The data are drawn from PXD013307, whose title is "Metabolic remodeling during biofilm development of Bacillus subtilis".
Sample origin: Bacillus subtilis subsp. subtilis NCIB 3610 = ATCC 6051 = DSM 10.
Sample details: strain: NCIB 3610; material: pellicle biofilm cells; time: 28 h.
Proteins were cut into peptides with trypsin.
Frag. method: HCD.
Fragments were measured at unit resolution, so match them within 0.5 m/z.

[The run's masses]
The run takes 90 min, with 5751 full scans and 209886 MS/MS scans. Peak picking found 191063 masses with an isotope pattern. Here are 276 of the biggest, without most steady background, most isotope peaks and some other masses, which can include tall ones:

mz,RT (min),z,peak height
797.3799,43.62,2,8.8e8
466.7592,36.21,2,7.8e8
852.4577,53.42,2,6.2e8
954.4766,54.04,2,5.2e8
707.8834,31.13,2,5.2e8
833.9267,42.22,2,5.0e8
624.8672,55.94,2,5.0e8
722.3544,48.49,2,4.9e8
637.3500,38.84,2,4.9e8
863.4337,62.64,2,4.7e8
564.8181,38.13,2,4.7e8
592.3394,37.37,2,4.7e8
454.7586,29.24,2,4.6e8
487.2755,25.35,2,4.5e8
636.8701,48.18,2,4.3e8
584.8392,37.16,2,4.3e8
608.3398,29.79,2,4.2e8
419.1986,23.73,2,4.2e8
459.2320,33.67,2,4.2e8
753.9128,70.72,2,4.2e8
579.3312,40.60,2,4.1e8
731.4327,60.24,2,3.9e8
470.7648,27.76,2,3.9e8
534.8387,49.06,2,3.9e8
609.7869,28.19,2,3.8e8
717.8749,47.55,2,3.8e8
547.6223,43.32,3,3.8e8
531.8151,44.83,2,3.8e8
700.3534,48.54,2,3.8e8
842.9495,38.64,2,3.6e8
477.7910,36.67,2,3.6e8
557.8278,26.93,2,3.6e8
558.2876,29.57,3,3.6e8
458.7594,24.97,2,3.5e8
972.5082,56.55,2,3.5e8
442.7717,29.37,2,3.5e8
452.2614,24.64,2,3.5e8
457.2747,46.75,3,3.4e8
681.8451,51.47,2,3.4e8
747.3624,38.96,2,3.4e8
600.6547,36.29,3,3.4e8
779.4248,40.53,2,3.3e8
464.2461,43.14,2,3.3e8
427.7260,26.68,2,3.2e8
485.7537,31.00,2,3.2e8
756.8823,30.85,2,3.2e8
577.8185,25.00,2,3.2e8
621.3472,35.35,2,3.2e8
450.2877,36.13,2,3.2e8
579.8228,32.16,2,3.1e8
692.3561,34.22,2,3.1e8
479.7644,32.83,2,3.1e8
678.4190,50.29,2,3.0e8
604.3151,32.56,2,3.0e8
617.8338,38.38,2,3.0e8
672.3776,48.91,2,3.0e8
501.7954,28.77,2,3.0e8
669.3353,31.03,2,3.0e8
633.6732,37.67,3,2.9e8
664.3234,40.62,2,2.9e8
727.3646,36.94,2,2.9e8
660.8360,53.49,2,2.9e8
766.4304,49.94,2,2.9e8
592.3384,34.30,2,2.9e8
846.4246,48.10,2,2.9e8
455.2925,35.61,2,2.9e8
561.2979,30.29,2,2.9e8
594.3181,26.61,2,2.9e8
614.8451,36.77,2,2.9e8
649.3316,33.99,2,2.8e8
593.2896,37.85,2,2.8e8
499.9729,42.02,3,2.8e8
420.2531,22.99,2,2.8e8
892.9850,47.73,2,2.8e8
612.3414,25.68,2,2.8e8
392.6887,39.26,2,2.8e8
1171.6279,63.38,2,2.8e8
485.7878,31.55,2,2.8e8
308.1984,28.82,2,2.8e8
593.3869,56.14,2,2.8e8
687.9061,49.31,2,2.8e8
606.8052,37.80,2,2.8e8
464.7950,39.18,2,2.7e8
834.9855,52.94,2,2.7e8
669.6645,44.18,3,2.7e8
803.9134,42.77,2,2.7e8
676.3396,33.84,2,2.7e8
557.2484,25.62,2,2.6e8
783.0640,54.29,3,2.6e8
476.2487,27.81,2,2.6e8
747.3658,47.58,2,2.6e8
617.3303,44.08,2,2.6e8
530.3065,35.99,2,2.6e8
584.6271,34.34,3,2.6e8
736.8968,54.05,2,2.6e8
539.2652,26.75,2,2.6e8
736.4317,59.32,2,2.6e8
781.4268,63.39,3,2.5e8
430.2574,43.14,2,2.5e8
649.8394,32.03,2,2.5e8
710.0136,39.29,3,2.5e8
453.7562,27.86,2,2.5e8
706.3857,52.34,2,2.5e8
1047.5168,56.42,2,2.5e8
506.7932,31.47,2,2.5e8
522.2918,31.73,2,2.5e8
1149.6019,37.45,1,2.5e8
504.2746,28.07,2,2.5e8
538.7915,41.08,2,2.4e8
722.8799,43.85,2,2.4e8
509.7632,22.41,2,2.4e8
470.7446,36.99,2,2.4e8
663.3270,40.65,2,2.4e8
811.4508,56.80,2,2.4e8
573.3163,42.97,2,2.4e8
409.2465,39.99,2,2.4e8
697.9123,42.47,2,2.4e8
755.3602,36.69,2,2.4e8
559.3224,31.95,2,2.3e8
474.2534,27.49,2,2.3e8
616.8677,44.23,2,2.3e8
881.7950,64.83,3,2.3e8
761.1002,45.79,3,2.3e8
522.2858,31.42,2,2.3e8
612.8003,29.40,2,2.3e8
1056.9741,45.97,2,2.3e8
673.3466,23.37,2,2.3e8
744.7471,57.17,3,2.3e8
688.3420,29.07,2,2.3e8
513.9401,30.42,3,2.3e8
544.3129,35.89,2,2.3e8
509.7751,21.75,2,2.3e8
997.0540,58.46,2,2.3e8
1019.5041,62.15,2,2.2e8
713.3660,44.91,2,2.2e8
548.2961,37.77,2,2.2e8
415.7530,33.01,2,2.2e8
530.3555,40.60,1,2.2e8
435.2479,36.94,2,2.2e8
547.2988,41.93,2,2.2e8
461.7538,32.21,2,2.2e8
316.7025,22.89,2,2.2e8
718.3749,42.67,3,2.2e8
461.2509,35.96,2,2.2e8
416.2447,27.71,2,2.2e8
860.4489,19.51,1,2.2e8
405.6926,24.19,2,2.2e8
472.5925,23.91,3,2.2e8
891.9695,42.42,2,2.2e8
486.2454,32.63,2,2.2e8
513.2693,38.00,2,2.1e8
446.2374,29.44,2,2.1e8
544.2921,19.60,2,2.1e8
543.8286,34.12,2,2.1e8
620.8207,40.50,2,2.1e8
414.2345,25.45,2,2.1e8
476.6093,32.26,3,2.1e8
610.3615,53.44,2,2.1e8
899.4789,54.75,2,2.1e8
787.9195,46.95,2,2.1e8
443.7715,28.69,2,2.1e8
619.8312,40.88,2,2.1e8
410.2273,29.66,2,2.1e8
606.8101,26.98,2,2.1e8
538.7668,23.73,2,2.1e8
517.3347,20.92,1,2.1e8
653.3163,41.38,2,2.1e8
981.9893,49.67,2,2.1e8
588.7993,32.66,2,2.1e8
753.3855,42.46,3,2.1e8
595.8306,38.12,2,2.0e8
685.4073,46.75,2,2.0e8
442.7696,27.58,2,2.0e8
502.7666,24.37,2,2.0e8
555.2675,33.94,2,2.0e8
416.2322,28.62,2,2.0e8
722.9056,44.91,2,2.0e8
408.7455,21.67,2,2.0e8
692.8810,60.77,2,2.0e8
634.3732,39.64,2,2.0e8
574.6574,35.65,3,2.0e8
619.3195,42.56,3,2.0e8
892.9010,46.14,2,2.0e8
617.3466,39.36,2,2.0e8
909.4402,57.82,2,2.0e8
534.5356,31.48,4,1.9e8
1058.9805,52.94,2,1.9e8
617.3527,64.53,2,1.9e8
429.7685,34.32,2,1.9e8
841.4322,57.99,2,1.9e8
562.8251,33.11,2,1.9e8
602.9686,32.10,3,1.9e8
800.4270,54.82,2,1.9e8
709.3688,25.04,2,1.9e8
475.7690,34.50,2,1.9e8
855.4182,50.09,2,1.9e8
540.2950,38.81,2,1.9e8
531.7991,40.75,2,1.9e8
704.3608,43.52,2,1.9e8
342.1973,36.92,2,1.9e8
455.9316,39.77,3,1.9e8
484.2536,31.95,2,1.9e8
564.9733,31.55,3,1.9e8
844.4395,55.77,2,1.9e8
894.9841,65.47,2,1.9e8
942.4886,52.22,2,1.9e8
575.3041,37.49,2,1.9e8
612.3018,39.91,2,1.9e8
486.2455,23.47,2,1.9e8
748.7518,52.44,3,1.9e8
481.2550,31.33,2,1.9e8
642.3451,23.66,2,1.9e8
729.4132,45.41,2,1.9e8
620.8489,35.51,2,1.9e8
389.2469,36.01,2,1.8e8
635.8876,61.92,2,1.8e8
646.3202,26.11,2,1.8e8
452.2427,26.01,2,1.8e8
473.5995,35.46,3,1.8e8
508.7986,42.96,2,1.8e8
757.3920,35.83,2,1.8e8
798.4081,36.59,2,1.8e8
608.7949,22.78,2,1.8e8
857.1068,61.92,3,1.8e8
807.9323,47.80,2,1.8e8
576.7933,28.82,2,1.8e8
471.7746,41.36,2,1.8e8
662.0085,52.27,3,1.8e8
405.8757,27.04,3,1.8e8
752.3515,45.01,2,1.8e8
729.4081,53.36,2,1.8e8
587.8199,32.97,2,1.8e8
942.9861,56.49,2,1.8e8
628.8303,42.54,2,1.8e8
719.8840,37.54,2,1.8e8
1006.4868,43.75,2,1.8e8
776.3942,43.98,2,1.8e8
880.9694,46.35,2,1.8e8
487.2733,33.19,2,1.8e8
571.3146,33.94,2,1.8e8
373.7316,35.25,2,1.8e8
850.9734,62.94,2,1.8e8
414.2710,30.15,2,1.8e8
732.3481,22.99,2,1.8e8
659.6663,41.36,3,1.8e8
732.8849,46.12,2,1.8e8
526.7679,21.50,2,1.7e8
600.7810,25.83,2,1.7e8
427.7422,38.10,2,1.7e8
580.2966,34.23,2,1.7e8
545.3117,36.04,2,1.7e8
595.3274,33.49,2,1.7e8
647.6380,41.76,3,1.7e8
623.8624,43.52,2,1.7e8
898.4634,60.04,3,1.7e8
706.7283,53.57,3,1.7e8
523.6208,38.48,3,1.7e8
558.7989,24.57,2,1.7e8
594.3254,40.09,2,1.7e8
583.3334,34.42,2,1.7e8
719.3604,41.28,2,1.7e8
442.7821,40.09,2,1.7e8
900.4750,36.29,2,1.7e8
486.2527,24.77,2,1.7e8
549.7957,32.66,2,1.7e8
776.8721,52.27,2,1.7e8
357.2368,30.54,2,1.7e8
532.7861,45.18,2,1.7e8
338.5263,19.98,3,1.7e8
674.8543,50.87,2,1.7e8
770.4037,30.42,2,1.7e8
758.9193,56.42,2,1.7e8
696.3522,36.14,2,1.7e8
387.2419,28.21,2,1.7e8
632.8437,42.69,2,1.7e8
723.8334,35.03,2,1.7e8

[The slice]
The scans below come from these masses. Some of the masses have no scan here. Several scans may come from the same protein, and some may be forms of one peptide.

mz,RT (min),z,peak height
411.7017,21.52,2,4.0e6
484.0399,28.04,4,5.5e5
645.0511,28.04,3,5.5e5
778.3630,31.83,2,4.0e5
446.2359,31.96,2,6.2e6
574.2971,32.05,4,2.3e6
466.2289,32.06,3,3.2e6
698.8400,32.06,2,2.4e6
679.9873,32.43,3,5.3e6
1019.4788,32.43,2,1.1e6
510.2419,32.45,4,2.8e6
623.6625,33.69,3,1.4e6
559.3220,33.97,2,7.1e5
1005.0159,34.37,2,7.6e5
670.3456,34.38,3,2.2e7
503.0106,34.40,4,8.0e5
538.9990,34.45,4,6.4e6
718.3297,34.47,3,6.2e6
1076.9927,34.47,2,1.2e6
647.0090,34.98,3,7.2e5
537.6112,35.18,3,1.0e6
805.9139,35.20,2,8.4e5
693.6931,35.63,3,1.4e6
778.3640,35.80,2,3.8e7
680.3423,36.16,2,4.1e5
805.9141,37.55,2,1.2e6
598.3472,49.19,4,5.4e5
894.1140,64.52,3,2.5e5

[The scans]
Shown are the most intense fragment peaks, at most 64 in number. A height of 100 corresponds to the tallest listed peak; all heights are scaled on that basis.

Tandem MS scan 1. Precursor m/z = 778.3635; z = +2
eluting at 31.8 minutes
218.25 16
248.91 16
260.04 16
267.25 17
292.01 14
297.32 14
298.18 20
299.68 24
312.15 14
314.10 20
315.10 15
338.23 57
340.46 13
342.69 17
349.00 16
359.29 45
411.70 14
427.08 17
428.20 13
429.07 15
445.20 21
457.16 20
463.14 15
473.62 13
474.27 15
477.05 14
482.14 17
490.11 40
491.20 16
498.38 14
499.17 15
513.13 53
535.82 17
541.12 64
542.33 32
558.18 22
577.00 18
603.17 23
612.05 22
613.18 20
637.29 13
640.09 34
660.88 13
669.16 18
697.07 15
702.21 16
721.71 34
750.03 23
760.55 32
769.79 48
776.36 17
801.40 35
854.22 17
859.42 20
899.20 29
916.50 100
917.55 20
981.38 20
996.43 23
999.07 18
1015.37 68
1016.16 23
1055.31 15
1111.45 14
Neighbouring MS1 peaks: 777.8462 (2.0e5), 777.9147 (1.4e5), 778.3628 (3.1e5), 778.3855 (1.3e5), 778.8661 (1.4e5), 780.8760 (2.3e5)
Suggested sequence: GGC[Carbamidomethyl]EHVDVVEDIAR, probability 99%
Assignments: 916.50 = y8; 1015.37 = y9; 541.12 = b5; 513.13 = a5; 769.79 = precursor-H2O++; 359.29 = y3; 801.40 = y7; 721.71 = y12++; 640.09 = b6; 750.03 = y13++; 603.17 = y5; 457.16 = y4-NH3; 917.55 = y8 13C; 577.00 = y10++; 854.22 = b8; 702.21 = y6; 474.27 = y4

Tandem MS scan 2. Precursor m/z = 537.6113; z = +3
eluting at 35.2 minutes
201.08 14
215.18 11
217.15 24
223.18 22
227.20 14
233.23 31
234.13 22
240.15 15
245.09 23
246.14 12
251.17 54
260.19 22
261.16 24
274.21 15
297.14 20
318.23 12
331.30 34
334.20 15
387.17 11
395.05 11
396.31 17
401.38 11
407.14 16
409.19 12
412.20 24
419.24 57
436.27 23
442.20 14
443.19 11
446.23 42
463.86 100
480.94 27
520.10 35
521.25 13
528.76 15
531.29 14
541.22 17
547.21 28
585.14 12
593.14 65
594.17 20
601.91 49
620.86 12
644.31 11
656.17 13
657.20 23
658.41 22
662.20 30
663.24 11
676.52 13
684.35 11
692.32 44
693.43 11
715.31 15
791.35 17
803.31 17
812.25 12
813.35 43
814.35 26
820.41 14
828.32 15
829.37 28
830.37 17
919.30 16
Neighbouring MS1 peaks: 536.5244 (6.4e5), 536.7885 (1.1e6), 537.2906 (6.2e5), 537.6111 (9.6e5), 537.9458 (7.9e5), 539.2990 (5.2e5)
Suggested sequence: HLPAQDEQVFN[Deamidated]AIK, probability 98%
Assignments: 593.14 = y5; 419.24 = b4; 251.17 = b2; 692.32 = y6; 446.23 = y4; 331.30 = y3; 662.20 = b6; 547.21 = b5; 223.18 = a2; 260.19 = y2; 594.17 = y5 13C; 791.35 = b7; 396.31 = b7++; 919.30 = b8; 274.21 = b5++; 820.41 = y7; 676.52 = b12++; 693.43 = y6 13C; 644.31 = b6-H2O; 663.24 = b6 13C

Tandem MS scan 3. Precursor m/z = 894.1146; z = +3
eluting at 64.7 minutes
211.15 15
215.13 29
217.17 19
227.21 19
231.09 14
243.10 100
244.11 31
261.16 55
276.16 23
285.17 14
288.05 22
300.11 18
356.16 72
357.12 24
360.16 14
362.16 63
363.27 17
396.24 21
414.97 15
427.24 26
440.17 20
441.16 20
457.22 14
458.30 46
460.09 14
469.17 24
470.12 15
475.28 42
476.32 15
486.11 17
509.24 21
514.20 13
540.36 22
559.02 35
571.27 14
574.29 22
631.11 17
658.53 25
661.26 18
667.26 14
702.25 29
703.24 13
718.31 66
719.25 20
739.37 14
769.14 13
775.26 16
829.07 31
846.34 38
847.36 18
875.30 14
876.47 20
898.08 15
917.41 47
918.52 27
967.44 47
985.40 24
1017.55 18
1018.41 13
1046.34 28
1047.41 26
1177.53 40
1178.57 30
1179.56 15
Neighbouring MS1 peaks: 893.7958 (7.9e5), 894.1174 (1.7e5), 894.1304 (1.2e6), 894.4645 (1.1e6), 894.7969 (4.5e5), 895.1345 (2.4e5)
Suggested sequence: IELIASENFVSEAVMEAQGSVLTNK with an M+1 precursor, probability 40% / IELIASEN[Deamidated]FVSEAVMEAQGSVLTNK, probability 20% / IELIASENFVSEAVMEAQ[Deamidated]GSVLTNK, probability 15%
Assignments, taking the likeliest candidate: 243.10 = b2; 356.16 = b3; 718.31 = y7; 362.16 = y3; 261.16 = y2; 917.41 = y9; 475.28 = y4; 1177.53 = y11; 846.34 = y8; 1178.57 = y11 13C; 215.13 = a2; 702.25 = b13++; 918.52 = y9 13C; 357.12 = b3 13C; 469.17 = b4; 574.29 = y5; 540.36 = b5; 719.25 = y7 13C; 661.26 = y6; 847.36 = y8 13C; 1017.55 = b9; 363.27 = y3 13C; 476.32 = y4 13C; 457.22 = y4-H2O; 667.26 = b12++; 1018.41 = b9 13C

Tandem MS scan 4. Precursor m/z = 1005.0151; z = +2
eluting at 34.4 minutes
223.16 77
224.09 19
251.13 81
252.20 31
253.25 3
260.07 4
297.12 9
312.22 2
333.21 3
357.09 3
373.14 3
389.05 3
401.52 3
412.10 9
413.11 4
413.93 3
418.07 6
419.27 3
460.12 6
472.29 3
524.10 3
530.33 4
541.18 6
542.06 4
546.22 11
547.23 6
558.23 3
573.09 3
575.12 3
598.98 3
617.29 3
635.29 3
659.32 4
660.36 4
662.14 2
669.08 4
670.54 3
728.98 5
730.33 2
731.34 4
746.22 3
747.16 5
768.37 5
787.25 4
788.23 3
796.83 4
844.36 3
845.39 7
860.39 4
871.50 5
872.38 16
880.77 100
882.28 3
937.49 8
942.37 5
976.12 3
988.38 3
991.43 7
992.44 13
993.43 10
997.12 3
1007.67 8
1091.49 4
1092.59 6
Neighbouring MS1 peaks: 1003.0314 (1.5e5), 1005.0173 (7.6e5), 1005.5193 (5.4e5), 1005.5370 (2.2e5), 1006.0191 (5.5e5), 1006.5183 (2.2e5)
Against scan 2, the neutral mass is about 398.20 Da heavier. The peaks in common include that scan's b2. Moved by the same mass: that scan's y4 to 844.36 (y7 here), y5 to 991.43 (y8 here).
Suggested sequence: HLPAQDEQVFNAIKNER, probability 99%
Assignments: 251.13 = b2; 223.16 = a2; 546.22 = y4; 991.43 = y8; 418.07 = y3; 530.33 = b5-NH3; 659.32 = y5; 844.36 = y7; 730.33 = y6

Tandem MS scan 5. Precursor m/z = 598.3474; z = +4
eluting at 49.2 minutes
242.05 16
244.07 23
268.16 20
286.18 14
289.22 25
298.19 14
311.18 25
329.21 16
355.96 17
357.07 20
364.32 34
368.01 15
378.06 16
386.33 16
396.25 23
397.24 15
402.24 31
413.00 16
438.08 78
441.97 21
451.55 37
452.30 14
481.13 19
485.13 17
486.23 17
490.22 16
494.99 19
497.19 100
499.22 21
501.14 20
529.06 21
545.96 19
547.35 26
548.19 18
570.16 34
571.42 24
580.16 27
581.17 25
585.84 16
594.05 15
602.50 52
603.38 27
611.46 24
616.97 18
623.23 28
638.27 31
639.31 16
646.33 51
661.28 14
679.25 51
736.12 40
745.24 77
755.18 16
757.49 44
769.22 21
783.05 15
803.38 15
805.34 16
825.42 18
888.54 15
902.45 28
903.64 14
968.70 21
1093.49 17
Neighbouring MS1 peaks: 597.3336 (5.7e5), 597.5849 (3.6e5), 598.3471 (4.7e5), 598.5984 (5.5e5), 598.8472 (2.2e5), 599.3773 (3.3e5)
Suggested sequence: no confident match

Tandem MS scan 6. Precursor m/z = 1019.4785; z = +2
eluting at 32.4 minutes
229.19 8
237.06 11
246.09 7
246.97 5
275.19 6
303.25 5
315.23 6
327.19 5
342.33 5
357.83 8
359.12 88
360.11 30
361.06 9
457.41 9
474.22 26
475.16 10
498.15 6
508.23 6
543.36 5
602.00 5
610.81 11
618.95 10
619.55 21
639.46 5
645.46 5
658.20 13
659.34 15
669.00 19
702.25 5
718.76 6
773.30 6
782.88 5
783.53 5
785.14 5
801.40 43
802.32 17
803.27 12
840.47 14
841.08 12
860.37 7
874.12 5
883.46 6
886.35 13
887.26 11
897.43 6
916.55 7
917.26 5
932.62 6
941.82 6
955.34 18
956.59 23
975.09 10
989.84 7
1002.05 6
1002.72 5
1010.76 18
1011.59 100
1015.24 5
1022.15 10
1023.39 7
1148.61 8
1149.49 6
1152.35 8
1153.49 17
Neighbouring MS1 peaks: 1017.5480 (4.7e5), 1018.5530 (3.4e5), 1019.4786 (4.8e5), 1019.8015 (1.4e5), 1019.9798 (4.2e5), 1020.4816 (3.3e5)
Relative to scan 1, the neutral mass is about 482.23 Da heavier. Shared peaks include scan 1's y3, y4, y6, y7 and y8.
Suggested sequence: RYYGGC[Carbamidomethyl]EHVDVVEDIAR, probability 99%
Assignments: 359.12 = y3; 801.40 = y7; 360.11 = y3 13C; 474.22 = y4; 669.00 = b11++; 1010.76 = precursor-H2O++; 802.32 = y7 13C; 840.47 = b14++; 886.35 = b7; 475.16 = y4 13C; 229.19 = y2-NH3; 916.55 = y8; 246.09 = y2; 508.23 = y9++; 303.25 = b2-NH3; 702.25 = y6

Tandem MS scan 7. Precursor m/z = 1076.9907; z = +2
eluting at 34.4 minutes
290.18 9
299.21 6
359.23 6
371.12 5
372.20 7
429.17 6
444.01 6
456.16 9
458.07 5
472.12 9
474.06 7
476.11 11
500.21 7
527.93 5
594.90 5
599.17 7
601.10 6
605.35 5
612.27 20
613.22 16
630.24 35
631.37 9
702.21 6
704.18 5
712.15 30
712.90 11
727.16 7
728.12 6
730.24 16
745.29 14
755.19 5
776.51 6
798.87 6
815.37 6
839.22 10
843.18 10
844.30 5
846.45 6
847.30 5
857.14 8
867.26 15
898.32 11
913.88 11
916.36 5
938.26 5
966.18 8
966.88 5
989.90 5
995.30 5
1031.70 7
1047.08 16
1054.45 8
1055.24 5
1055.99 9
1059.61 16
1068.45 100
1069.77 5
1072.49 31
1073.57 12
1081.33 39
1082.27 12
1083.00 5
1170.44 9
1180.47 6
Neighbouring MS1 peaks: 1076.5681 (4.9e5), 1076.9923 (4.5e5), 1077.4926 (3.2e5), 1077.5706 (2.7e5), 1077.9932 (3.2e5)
Suggested sequence: YYGGC[Carbamidomethyl]EHVDVVEDIARDR, probability 99%
Assignments: 1081.33 = b9; 630.24 = y5; 1072.49 = y9; 712.15 = b6-H2O; 612.27 = y5-H2O; 730.24 = b6; 867.26 = b7; 745.29 = y6; 1082.27 = b9 13C; 1073.57 = y9 13C; 913.88 = y16++; 839.22 = a7; 1170.44 = y10-NH3; 631.37 = y5 13C; 290.18 = y2; 1054.45 = y9-H2O; 966.18 = b8; 500.21 = y4-NH3; 702.21 = a6; 601.10 = b5; 1180.47 = b10; 299.21 = a2; 429.17 = y3-NH3; 938.26 = a8

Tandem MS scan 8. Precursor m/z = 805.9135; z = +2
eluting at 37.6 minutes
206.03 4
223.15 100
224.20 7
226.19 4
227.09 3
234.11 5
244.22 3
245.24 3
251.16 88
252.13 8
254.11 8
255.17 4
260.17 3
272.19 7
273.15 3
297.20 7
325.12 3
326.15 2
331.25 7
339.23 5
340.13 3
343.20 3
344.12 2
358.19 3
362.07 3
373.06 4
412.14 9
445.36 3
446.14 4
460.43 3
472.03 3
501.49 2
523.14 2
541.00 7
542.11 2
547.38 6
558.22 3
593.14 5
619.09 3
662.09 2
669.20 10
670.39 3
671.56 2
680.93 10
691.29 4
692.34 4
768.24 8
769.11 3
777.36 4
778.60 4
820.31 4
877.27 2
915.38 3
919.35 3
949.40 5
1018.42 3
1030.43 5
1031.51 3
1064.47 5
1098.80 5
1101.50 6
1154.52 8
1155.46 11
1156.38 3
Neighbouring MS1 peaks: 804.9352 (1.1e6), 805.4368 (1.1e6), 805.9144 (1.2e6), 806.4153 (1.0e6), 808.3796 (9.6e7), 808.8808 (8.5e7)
Same neutral mass as scan 2, in a different charge state, but 2 min later. The peaks in common include scan 2's b2, b5, b8, y2, y3, y4 and y7.
Suggested sequence: HLPAQDEQVFN[Deamidated]AIK, probability 95%
Assignments: 223.15 = a2; 251.16 = b2; 680.93 = y12++; 331.25 = y3; 547.38 = b5; 949.40 = y8; 1064.47 = y9; 820.31 = y7; 446.14 = y4; 919.35 = b8; 260.17 = y2; 1018.42 = b9

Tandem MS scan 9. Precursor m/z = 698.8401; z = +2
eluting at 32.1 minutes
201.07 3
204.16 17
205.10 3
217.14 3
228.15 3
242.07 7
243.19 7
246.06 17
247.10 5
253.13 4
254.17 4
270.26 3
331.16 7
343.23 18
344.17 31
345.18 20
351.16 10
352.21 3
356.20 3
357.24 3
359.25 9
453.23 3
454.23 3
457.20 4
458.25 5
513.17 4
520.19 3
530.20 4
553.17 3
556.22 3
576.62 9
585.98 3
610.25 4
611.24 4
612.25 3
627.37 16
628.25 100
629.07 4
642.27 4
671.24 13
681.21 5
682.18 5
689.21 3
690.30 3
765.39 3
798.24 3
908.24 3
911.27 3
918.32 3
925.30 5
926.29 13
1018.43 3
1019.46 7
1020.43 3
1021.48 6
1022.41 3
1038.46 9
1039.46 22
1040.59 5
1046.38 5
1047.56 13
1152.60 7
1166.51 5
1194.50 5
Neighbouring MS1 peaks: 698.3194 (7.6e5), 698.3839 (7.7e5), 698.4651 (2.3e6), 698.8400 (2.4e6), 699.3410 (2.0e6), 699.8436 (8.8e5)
Suggested sequence: GGMILC[Carbamidomethyl]REEFGK, probability 99%
Assignments: 204.16 = y2; 246.06 = b3; 351.16 = y3; 576.62 = y9++; 1038.46 = y8; 359.25 = b4; 331.16 = a4; 1021.48 = y8-NH3; 925.30 = y7; 1046.38 = b9; 352.21 = y3 13C; 1018.43 = a9; 228.15 = b3-H2O; 765.39 = y6; 1022.41 = y8-NH3 13C

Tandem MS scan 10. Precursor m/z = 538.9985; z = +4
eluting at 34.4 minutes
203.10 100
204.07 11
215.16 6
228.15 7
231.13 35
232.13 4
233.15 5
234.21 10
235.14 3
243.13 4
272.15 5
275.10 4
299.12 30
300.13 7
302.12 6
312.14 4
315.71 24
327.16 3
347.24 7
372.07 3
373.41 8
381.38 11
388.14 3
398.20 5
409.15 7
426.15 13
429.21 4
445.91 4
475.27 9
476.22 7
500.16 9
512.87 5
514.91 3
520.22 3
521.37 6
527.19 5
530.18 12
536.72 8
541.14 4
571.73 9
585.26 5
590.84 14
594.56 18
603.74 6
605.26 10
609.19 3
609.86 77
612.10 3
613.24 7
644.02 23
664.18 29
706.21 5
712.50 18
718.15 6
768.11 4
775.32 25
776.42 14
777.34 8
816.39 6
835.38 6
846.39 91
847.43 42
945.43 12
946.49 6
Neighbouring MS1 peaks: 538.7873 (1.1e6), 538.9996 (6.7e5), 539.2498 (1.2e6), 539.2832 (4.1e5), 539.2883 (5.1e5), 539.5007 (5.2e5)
Suggested sequence: YYGGC[Carbamidomethyl]EHVDVVEDIARDR, probability 99%
Assignments: 609.86 = y16+++; 299.12 = a2; 664.18 = y17+++; 315.71 = y5++; 644.02 = y11++; 712.50 = y12++; 594.56 = y10++; 590.84 = b10++ or y15+++; 500.16 = y4-NH3; 571.73 = y14+++; 536.72 = y9++; 373.41 = y6++; 272.15 = y2-H2O; 327.16 = b2

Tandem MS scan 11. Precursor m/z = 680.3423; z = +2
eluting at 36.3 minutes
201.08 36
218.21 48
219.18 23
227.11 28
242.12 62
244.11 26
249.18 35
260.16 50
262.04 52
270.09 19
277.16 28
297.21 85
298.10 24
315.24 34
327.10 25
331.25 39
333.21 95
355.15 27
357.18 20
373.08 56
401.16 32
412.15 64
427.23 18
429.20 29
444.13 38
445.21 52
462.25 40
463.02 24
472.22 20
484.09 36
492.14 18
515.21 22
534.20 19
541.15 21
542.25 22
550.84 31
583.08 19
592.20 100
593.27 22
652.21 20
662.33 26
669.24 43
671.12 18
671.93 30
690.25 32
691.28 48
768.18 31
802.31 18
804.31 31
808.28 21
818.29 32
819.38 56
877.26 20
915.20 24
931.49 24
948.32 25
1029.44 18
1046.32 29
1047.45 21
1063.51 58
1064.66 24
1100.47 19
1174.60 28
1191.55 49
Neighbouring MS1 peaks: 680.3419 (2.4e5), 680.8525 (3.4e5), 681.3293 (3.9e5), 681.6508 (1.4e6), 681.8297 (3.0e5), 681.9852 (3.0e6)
Suggested sequence: PAQDEQVFNAIK, probability 90%
Assignments: 592.20 = y5; 297.21 = b3; 412.15 = b4; 242.12 = y2-H2O; 1063.51 = y9; 819.38 = y7; 445.21 = y4; 260.16 = y2; 1191.55 = y10; 691.28 = y6; 669.24 = b6; 331.25 = y3; 768.18 = b7; 948.32 = y8; 931.49 = y8-NH3; 1064.66 = y9 13C; 593.27 = y5 13C; 541.15 = b5; 652.21 = b6-NH3; 1100.47 = b10; 671.12 = precursor-H2O++; 427.23 = y4-H2O; 1029.44 = b9

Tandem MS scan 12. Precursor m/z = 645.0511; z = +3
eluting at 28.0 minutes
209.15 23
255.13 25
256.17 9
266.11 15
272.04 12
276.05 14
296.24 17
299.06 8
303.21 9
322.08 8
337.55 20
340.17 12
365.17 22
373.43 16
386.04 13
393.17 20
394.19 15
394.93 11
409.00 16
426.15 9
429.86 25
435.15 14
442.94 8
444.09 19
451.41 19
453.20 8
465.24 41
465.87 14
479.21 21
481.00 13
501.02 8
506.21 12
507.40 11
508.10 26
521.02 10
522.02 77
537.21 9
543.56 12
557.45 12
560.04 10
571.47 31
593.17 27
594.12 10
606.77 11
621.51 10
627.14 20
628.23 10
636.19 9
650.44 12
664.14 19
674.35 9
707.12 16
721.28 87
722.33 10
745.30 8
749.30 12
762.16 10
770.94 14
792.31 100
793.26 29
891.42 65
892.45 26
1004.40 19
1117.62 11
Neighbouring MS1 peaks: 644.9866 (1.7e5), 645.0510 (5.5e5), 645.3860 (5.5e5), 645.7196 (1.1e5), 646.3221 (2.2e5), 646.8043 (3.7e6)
Suggested sequence: ALAHKPK[Butyryl]LIVAGASAYPR, probability 85%
Assignments: 792.31 = y8; 721.28 = y7; 522.02 = b9++; 891.42 = y9; 465.24 = b8++; 571.47 = b10++; 793.26 = y8 13C; 593.17 = y5; 892.45 = y9 13C; 365.17 = a4; 393.17 = b4; 1004.40 = y10; 664.14 = y6; 707.12 = y13++; 770.94 = y14++; 435.15 = y3; 272.04 = y2; 506.21 = y4; 1117.62 = y11; 606.77 = b11++; 594.12 = y5 13C; 722.33 = y7 13C

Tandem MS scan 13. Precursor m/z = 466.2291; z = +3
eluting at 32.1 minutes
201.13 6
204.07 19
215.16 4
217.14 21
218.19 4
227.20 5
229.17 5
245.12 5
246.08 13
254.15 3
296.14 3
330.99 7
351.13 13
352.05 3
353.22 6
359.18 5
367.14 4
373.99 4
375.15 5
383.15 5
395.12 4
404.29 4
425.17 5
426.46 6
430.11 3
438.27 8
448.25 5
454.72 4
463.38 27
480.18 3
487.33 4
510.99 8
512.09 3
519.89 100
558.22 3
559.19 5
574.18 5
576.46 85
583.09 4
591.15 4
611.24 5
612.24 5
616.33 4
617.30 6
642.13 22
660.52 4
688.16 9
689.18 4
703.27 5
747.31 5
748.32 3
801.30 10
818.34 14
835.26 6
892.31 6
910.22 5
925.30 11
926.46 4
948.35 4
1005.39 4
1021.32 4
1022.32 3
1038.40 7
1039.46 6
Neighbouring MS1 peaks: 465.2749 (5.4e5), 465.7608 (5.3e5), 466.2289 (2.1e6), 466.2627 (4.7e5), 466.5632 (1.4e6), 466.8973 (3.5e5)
The same neutral mass as scan 9, in a different charge state and at about the same time. Recurring here: that scan's b3, b4, y2, y3, y7, y8 and y9++.
Suggested sequence: GGMILC[Carbamidomethyl]REEFGK, probability 99%
Assignments: 519.89 = y8++; 576.46 = y9++; 463.38 = y7++; 642.13 = y10++; 204.07 = y2; 351.13 = y3; 246.08 = b3; 925.30 = y7; 1038.40 = y8; 1039.46 = y8 13C; 383.15 = y6++; 359.18 = b4; 926.46 = y7 13C; 352.05 = y3 13C; 480.18 = y4

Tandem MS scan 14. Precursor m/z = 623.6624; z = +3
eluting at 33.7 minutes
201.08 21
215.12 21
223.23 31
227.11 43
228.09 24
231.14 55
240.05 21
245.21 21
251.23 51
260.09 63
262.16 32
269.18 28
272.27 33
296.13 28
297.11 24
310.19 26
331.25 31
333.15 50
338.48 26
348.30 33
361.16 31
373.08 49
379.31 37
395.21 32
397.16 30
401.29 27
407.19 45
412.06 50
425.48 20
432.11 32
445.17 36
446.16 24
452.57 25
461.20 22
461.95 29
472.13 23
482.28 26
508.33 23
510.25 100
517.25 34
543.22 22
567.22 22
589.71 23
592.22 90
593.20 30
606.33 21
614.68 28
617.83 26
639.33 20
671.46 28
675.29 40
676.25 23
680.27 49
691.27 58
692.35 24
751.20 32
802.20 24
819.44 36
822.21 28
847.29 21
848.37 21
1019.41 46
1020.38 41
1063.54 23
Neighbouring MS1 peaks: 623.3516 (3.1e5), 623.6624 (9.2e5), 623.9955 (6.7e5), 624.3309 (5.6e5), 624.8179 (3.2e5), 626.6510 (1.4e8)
Relative to scan 11, this peptide measures about 509.30 Da heavier. The peaks in common include that scan's y3, y4, y5, y6, y7 and y9.
Suggested sequence: MKHLPAQDEQVFNAIK, probability 99%
Assignments: 510.25 = b4; 592.22 = y5; 260.09 = y2 or b2; 691.27 = y6; 680.27 = y12++; 819.44 = y7; 445.17 = y4; 331.25 = y3; 223.23 = y4++; 593.20 = y5 13C; 397.16 = b3; 617.83 = precursor-H2O+++; 692.35 = y6 13C; 589.71 = b10++; 1063.54 = y9; 461.20 = b8++; 639.33 = b11++

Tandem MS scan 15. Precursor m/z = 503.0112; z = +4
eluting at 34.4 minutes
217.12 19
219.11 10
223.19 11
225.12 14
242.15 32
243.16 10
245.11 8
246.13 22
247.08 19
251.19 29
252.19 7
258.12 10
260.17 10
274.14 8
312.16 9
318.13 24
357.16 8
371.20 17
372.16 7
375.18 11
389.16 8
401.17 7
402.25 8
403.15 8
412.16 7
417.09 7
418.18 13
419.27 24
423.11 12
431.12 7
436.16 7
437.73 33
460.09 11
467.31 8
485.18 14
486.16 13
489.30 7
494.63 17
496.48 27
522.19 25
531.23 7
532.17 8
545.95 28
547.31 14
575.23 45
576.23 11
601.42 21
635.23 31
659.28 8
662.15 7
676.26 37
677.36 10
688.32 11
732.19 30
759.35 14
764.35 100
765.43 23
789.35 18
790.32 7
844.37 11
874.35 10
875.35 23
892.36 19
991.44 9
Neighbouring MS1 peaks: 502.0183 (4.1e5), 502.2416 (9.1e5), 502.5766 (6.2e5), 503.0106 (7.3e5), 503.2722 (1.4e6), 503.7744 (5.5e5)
The same neutral mass as scan 4, at another charge and at about the same time. Shared peaks include scan 4's b2, y3, y5, y7 and y8.
Suggested sequence: HLPAQDEQVFNAIKNER, probability 99%
Assignments: 676.26 = b12++; 732.19 = y12++ or b13++; 251.19 = b2; 545.95 = y9++; 496.48 = y8++; 419.27 = b4; 547.31 = b5; 418.18 = y3; 844.37 = y7; 223.19 = a2; 460.09 = b8++; 991.44 = y8; 659.28 = y5; 274.14 = b5++ or y4++; 662.15 = b6

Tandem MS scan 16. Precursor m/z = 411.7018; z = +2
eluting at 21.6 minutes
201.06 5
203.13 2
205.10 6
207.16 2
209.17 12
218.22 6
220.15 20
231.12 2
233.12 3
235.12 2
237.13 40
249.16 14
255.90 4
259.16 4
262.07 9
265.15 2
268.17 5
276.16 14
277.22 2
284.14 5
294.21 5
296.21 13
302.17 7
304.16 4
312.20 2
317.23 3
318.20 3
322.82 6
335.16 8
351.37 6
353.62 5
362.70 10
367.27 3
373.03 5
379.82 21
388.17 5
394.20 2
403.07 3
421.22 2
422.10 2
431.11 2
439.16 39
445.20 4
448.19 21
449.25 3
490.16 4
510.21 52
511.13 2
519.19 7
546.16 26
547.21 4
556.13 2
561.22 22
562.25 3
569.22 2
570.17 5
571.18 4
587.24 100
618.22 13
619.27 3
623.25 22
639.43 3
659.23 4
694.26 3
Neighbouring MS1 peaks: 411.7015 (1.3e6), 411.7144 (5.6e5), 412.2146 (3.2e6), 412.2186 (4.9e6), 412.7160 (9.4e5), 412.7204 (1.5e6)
Suggested sequence: GGM[Oxidation]ILC[Carbamidomethyl]R, probability 85%
Assignments: 561.22 = y4; 448.19 = y3; 262.07 = b3; 335.16 = y2; 562.25 = y4 13C; 449.25 = y3 13C

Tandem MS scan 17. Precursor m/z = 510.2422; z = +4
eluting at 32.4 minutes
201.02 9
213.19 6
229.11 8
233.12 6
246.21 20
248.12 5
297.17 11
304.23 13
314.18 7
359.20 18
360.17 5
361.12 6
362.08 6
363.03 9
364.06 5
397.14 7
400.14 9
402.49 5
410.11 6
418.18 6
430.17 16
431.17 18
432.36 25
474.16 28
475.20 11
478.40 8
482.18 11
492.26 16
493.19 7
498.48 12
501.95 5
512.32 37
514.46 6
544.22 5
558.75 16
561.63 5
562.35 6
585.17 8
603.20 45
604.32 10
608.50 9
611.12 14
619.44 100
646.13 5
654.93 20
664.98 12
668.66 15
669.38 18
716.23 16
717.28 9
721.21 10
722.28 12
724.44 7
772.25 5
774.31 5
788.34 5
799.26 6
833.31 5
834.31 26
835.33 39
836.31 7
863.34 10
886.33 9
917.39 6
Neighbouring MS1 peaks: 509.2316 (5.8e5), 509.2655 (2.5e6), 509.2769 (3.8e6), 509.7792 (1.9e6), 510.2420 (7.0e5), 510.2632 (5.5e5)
Same neutral mass as scan 6, in a different charge state and at about the same time. The peaks in common include that scan's b7, b11++, y2, y3 and y4.
Suggested sequence: RYYGGC[Carbamidomethyl]EHVDVVEDIAR, probability 99%
Assignments: 619.44 = b10++; 603.20 = y5; 512.32 = b8++; 474.16 = y4; 246.21 = y2; 359.20 = y3; 668.66 = b11++; 475.20 = y4 13C; 604.32 = y5 13C; 721.21 = y12++; 886.33 = b7; 229.11 = y2-NH3; 585.17 = y5-H2O; 360.17 = y3 13C; 561.63 = b9++

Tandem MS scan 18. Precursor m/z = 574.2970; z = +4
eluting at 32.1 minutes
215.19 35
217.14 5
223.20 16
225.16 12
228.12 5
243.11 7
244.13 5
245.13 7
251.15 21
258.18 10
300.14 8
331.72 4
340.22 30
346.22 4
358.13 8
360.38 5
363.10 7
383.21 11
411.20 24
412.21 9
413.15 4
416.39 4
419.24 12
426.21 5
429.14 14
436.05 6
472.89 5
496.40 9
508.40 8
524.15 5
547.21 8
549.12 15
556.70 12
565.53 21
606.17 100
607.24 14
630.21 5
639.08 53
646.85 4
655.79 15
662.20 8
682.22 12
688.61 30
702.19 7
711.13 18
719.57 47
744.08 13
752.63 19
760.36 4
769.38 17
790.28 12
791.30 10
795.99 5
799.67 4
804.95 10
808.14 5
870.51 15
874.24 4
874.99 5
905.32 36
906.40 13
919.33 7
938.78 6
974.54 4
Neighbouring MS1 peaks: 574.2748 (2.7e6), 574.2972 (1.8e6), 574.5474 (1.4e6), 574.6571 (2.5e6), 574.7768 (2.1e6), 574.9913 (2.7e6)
Against scan 15, this peptide measures about 285.14 Da heavier. Recurring here: that scan's b2, b4, b5 and b6. Shifted by that mass, divided by the ion's charge: that scan's y8++ to 639.08 (y10++ here), y9++ to 688.61 (y11++ here).
Suggested sequence: HLPAQDEQVFNAIKNERER, probability 99%
Assignments: 639.08 = y10++; 688.61 = y11++; 565.53 = y9++; 251.15 = b2; 752.63 = y12++; 223.20 = a2; 682.22 = y17+++; 419.24 = b4; 508.40 = y8++; 547.21 = b5; 662.20 = b6; 919.33 = b8; 472.89 = y7++; 331.72 = b6++; 416.39 = y6++

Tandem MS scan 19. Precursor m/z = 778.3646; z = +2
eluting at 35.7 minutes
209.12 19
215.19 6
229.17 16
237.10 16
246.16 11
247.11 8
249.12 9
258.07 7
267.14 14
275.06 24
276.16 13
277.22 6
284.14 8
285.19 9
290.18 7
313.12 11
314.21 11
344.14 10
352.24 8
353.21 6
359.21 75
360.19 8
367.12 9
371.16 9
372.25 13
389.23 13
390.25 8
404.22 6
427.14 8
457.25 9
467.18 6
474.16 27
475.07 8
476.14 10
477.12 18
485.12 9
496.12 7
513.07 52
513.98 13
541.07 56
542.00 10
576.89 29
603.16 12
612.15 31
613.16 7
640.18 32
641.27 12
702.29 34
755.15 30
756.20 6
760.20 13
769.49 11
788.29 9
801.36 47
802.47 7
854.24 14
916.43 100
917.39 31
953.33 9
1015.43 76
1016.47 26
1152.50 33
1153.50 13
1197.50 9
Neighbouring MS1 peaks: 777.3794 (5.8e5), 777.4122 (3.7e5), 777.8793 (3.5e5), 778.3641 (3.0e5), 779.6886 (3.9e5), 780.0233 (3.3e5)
The same precursor as scan 1, but 4 min later. Recurring here: scan 1's y3, y4, y5, y6, y7, y8, y9 and y10++.
Suggested sequence: GGC[Carbamidomethyl]EHVDVVEDIAR, probability 99%
Assignments: 916.43 = y8; 1015.43 = y9; 359.21 = y3; 541.07 = b5; 513.07 = a5; 801.36 = y7; 702.29 = y6; 1152.50 = y10; 640.18 = b6; 612.15 = a6; 917.39 = y8 13C; 755.15 = b7; 576.89 = y10++; 474.16 = y4; 1016.47 = y9 13C; 275.06 = b3; 477.12 = b9++; 854.24 = b8; 1153.50 = y10 13C; 603.16 = y5; 769.49 = precursor-H2O++; 246.16 = y2; 542.00 = b5 13C; 457.25 = y4-NH3; 953.33 = b9; 1197.50 = b11; 475.07 = y4 13C; 360.19 = y3 13C; 802.47 = y7 13C; 756.20 = b7 13C; 404.22 = b4

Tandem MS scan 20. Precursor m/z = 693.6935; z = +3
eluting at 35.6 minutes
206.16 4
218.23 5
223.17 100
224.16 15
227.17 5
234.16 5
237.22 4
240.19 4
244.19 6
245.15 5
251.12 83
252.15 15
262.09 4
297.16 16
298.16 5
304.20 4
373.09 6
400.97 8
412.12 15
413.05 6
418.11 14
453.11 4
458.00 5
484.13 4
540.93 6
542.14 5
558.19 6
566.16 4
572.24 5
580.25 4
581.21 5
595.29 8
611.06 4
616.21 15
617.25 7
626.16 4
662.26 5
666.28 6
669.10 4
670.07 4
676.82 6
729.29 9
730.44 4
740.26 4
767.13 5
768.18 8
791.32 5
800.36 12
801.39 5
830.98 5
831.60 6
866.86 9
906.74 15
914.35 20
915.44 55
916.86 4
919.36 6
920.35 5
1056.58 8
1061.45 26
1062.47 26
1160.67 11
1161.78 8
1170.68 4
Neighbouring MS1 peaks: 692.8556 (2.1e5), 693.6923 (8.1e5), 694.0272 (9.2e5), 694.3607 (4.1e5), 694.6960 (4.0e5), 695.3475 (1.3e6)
Against scan 15, the neutral mass is about 70.04 Da heavier. Recurring here: scan 15's b2, b6 and y3. Shifted by that mass: scan 15's y5 to 729.29, y7 to 914.35, y8 to 1061.45.
Suggested sequence: HLPAQDEQVFNAIK[Butyryl]NER, probability 60%
Assignments: 223.17 = a2; 251.12 = b2; 915.44 = y15++; 1061.45 = y8; 914.35 = y7; 616.21 = y4; 418.11 = y3; 800.36 = y6; 1160.67 = y9; 866.86 = y14++; 729.29 = y5; 1161.78 = y9 13C; 617.25 = y4 13C; 919.36 = b8; 662.26 = b6; 791.32 = b7; 801.39 = y6 13C; 920.35 = b8 13C; 830.98 = y13++; 304.20 = y2; 730.44 = y5 13C

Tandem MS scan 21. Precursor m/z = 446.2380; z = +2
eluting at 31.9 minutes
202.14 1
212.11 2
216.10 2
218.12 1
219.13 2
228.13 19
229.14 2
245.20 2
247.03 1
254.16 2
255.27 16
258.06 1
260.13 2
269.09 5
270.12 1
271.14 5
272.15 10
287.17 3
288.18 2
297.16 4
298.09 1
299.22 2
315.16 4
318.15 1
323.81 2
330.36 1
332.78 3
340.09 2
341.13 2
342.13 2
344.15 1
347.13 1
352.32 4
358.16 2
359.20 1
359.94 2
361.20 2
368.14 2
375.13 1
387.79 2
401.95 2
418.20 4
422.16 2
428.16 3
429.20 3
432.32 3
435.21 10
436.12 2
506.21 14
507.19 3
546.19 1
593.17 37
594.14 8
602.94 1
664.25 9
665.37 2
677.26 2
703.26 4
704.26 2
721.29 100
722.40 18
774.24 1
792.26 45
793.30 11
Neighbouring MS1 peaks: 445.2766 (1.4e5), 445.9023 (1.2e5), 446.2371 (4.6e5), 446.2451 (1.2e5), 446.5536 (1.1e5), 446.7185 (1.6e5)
Relative to scan 12, this peptide measures about 1041.67 Da lighter. The peaks in common include that scan's y2, y3, y4, y5, y6, y7 and y8.
Suggested sequence: VAGASAYPR, probability 99%
Assignments: 721.29 = y7; 792.26 = y8; 593.17 = y5; 228.13 = b3; 722.40 = y7 13C; 506.21 = y4; 793.30 = y8 13C; 272.15 = y2; 435.21 = y3; 664.25 = y6; 594.14 = y5 13C; 271.14 = a4; 418.20 = y3-NH3; 297.16 = y5++; 703.26 = y7-H2O; 332.78 = y6++; 429.20 = a6; 507.19 = y4 13C; 299.22 = b4; 358.16 = a5; 665.37 = y6 13C; 436.12 = y3 13C

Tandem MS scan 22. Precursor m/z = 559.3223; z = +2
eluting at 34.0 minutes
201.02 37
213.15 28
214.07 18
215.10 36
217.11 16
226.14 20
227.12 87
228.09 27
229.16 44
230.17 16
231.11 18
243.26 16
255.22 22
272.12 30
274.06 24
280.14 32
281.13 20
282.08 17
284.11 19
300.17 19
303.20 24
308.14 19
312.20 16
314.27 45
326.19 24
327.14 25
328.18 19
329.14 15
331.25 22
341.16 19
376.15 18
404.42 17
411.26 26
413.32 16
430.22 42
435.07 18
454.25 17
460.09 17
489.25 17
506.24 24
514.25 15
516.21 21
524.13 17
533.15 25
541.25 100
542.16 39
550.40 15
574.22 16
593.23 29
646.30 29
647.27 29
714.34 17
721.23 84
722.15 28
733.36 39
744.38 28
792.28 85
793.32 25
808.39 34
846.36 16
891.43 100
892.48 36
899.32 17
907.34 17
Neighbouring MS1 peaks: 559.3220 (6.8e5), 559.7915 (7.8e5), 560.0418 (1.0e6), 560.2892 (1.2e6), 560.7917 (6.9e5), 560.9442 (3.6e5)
Compared with scan 21, the neutral mass is about 226.17 Da heavier. The peaks in common include scan 21's y2, y3, y4, y5, y7 and y8. Moved by the same mass: that scan's b3 to 454.25 (b5 here).
Suggested sequence: LIVAGASAYPR, probability 99%
Assignments: 891.43 = y9; 227.12 = b2; 792.28 = y8; 721.23 = y7; 892.48 = y9 13C; 272.12 = y2; 593.23 = y5; 646.30 = y6-H2O; 722.15 = y7 13C; 793.32 = y8 13C; 326.19 = b3; 506.24 = y4; 308.14 = b3-H2O; 435.07 = y3; 454.25 = b5; 846.36 = b9; 550.40 = precursor-H2O++

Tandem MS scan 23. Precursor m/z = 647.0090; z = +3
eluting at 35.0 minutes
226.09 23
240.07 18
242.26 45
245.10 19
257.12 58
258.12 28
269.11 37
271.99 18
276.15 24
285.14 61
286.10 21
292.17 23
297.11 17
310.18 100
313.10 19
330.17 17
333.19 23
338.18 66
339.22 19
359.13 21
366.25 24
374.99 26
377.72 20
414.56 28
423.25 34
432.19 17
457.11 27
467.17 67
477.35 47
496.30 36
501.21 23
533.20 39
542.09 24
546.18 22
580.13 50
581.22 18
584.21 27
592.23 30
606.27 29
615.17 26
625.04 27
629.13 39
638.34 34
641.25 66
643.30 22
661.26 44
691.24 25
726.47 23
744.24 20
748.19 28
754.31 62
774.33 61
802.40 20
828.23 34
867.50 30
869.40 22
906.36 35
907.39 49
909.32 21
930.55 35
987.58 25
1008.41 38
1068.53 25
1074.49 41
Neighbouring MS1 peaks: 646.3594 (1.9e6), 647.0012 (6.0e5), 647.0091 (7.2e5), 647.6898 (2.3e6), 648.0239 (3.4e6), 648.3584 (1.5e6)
Against scan 14, the neutral mass is about 70.04 Da heavier. The peaks in common include scan 14's y5 and y6. Moved by the same mass, divided by the ion's charge: that scan's b3 to 467.17, b4 to 580.13, b8++ to 496.30, b10++ to 625.04.
Suggested sequence: MK[Butyryl]HLPAQDEQVFNAIK, probability 75%
Assignments: 467.17 = b3; 641.25 = precursor-H2O+++; 580.13 = b4; 242.26 = y2-H2O; 496.30 = b8++; 592.23 = y5; 748.19 = b12++ or b6; 625.04 = b10++; 374.99 = b6++; 691.24 = y6; 802.40 = y7-NH3; 313.10 = b2-NH3 or y3-H2O; 581.22 = b4 13C; 330.17 = b2

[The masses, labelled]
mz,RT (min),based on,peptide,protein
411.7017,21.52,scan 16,GGM[Oxidation]ILC[Carbamidomethyl]R,glyA
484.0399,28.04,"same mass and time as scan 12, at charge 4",ALAHKPK[Butyryl]LIVAGASAYPR,glyA
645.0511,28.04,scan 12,ALAHKPK[Butyryl]LIVAGASAYPR,glyA
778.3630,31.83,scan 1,GGC[Carbamidomethyl]EHVDVVEDIAR,glyA
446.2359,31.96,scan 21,VAGASAYPR,glyA
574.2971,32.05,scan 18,HLPAQDEQVFNAIKNERER,glyA
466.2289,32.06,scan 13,GGMILC[Carbamidomethyl]REEFGK,glyA
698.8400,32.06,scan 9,GGMILC[Carbamidomethyl]REEFGK,glyA
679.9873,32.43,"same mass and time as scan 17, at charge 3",RYYGGC[Carbamidomethyl]EHVDVVEDIAR,glyA
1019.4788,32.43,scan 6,RYYGGC[Carbamidomethyl]EHVDVVEDIAR,glyA
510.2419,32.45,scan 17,RYYGGC[Carbamidomethyl]EHVDVVEDIAR,glyA
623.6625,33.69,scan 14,MKHLPAQDEQVFNAIK,glyA
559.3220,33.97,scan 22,LIVAGASAYPR,glyA
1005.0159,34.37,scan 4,HLPAQDEQVFNAIKNER,glyA
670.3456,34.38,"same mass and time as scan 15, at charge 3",HLPAQDEQVFNAIKNER,glyA
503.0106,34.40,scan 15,HLPAQDEQVFNAIKNER,glyA
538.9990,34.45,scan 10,YYGGC[Carbamidomethyl]EHVDVVEDIARDR,glyA
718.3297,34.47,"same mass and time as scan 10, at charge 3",YYGGC[Carbamidomethyl]EHVDVVEDIARDR,glyA
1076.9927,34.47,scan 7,YYGGC[Carbamidomethyl]EHVDVVEDIARDR,glyA
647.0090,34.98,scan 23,MK[Butyryl]HLPAQDEQVFNAIK (uncertain),"glyA, if the peptide is right"
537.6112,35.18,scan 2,HLPAQDEQVFN[Deamidated]AIK,glyA
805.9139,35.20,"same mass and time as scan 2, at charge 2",HLPAQDEQVFN[Deamidated]AIK,glyA
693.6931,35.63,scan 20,HLPAQDEQVFNAIK[Butyryl]NER (uncertain),"glyA, if the peptide is right"
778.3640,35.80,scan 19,GGC[Carbamidomethyl]EHVDVVEDIAR,glyA
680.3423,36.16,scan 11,PAQDEQVFNAIK,glyA
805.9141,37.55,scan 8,HLPAQDEQVFN[Deamidated]AIK,glyA
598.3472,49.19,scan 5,unlabelled,-
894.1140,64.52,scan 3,IELIASENFVSEAVMEAQGSVLTNK with an M+1 precursor (only a guess),"glyA, if the peptide is right"

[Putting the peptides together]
- Scans 1, 2, 4, 6, 7, 8, 9, 10, 11, 12, 13, 14, 15, 16, 17, 18, 19, 21 and 22: 13 peptides of Serine hydroxymethyltransferase (glyA, P39148). These scans cover residues 1-21, 59-77, 159-176 and 233-244 of its 415 residues. Scans 3, 20 and 23 may belong here too.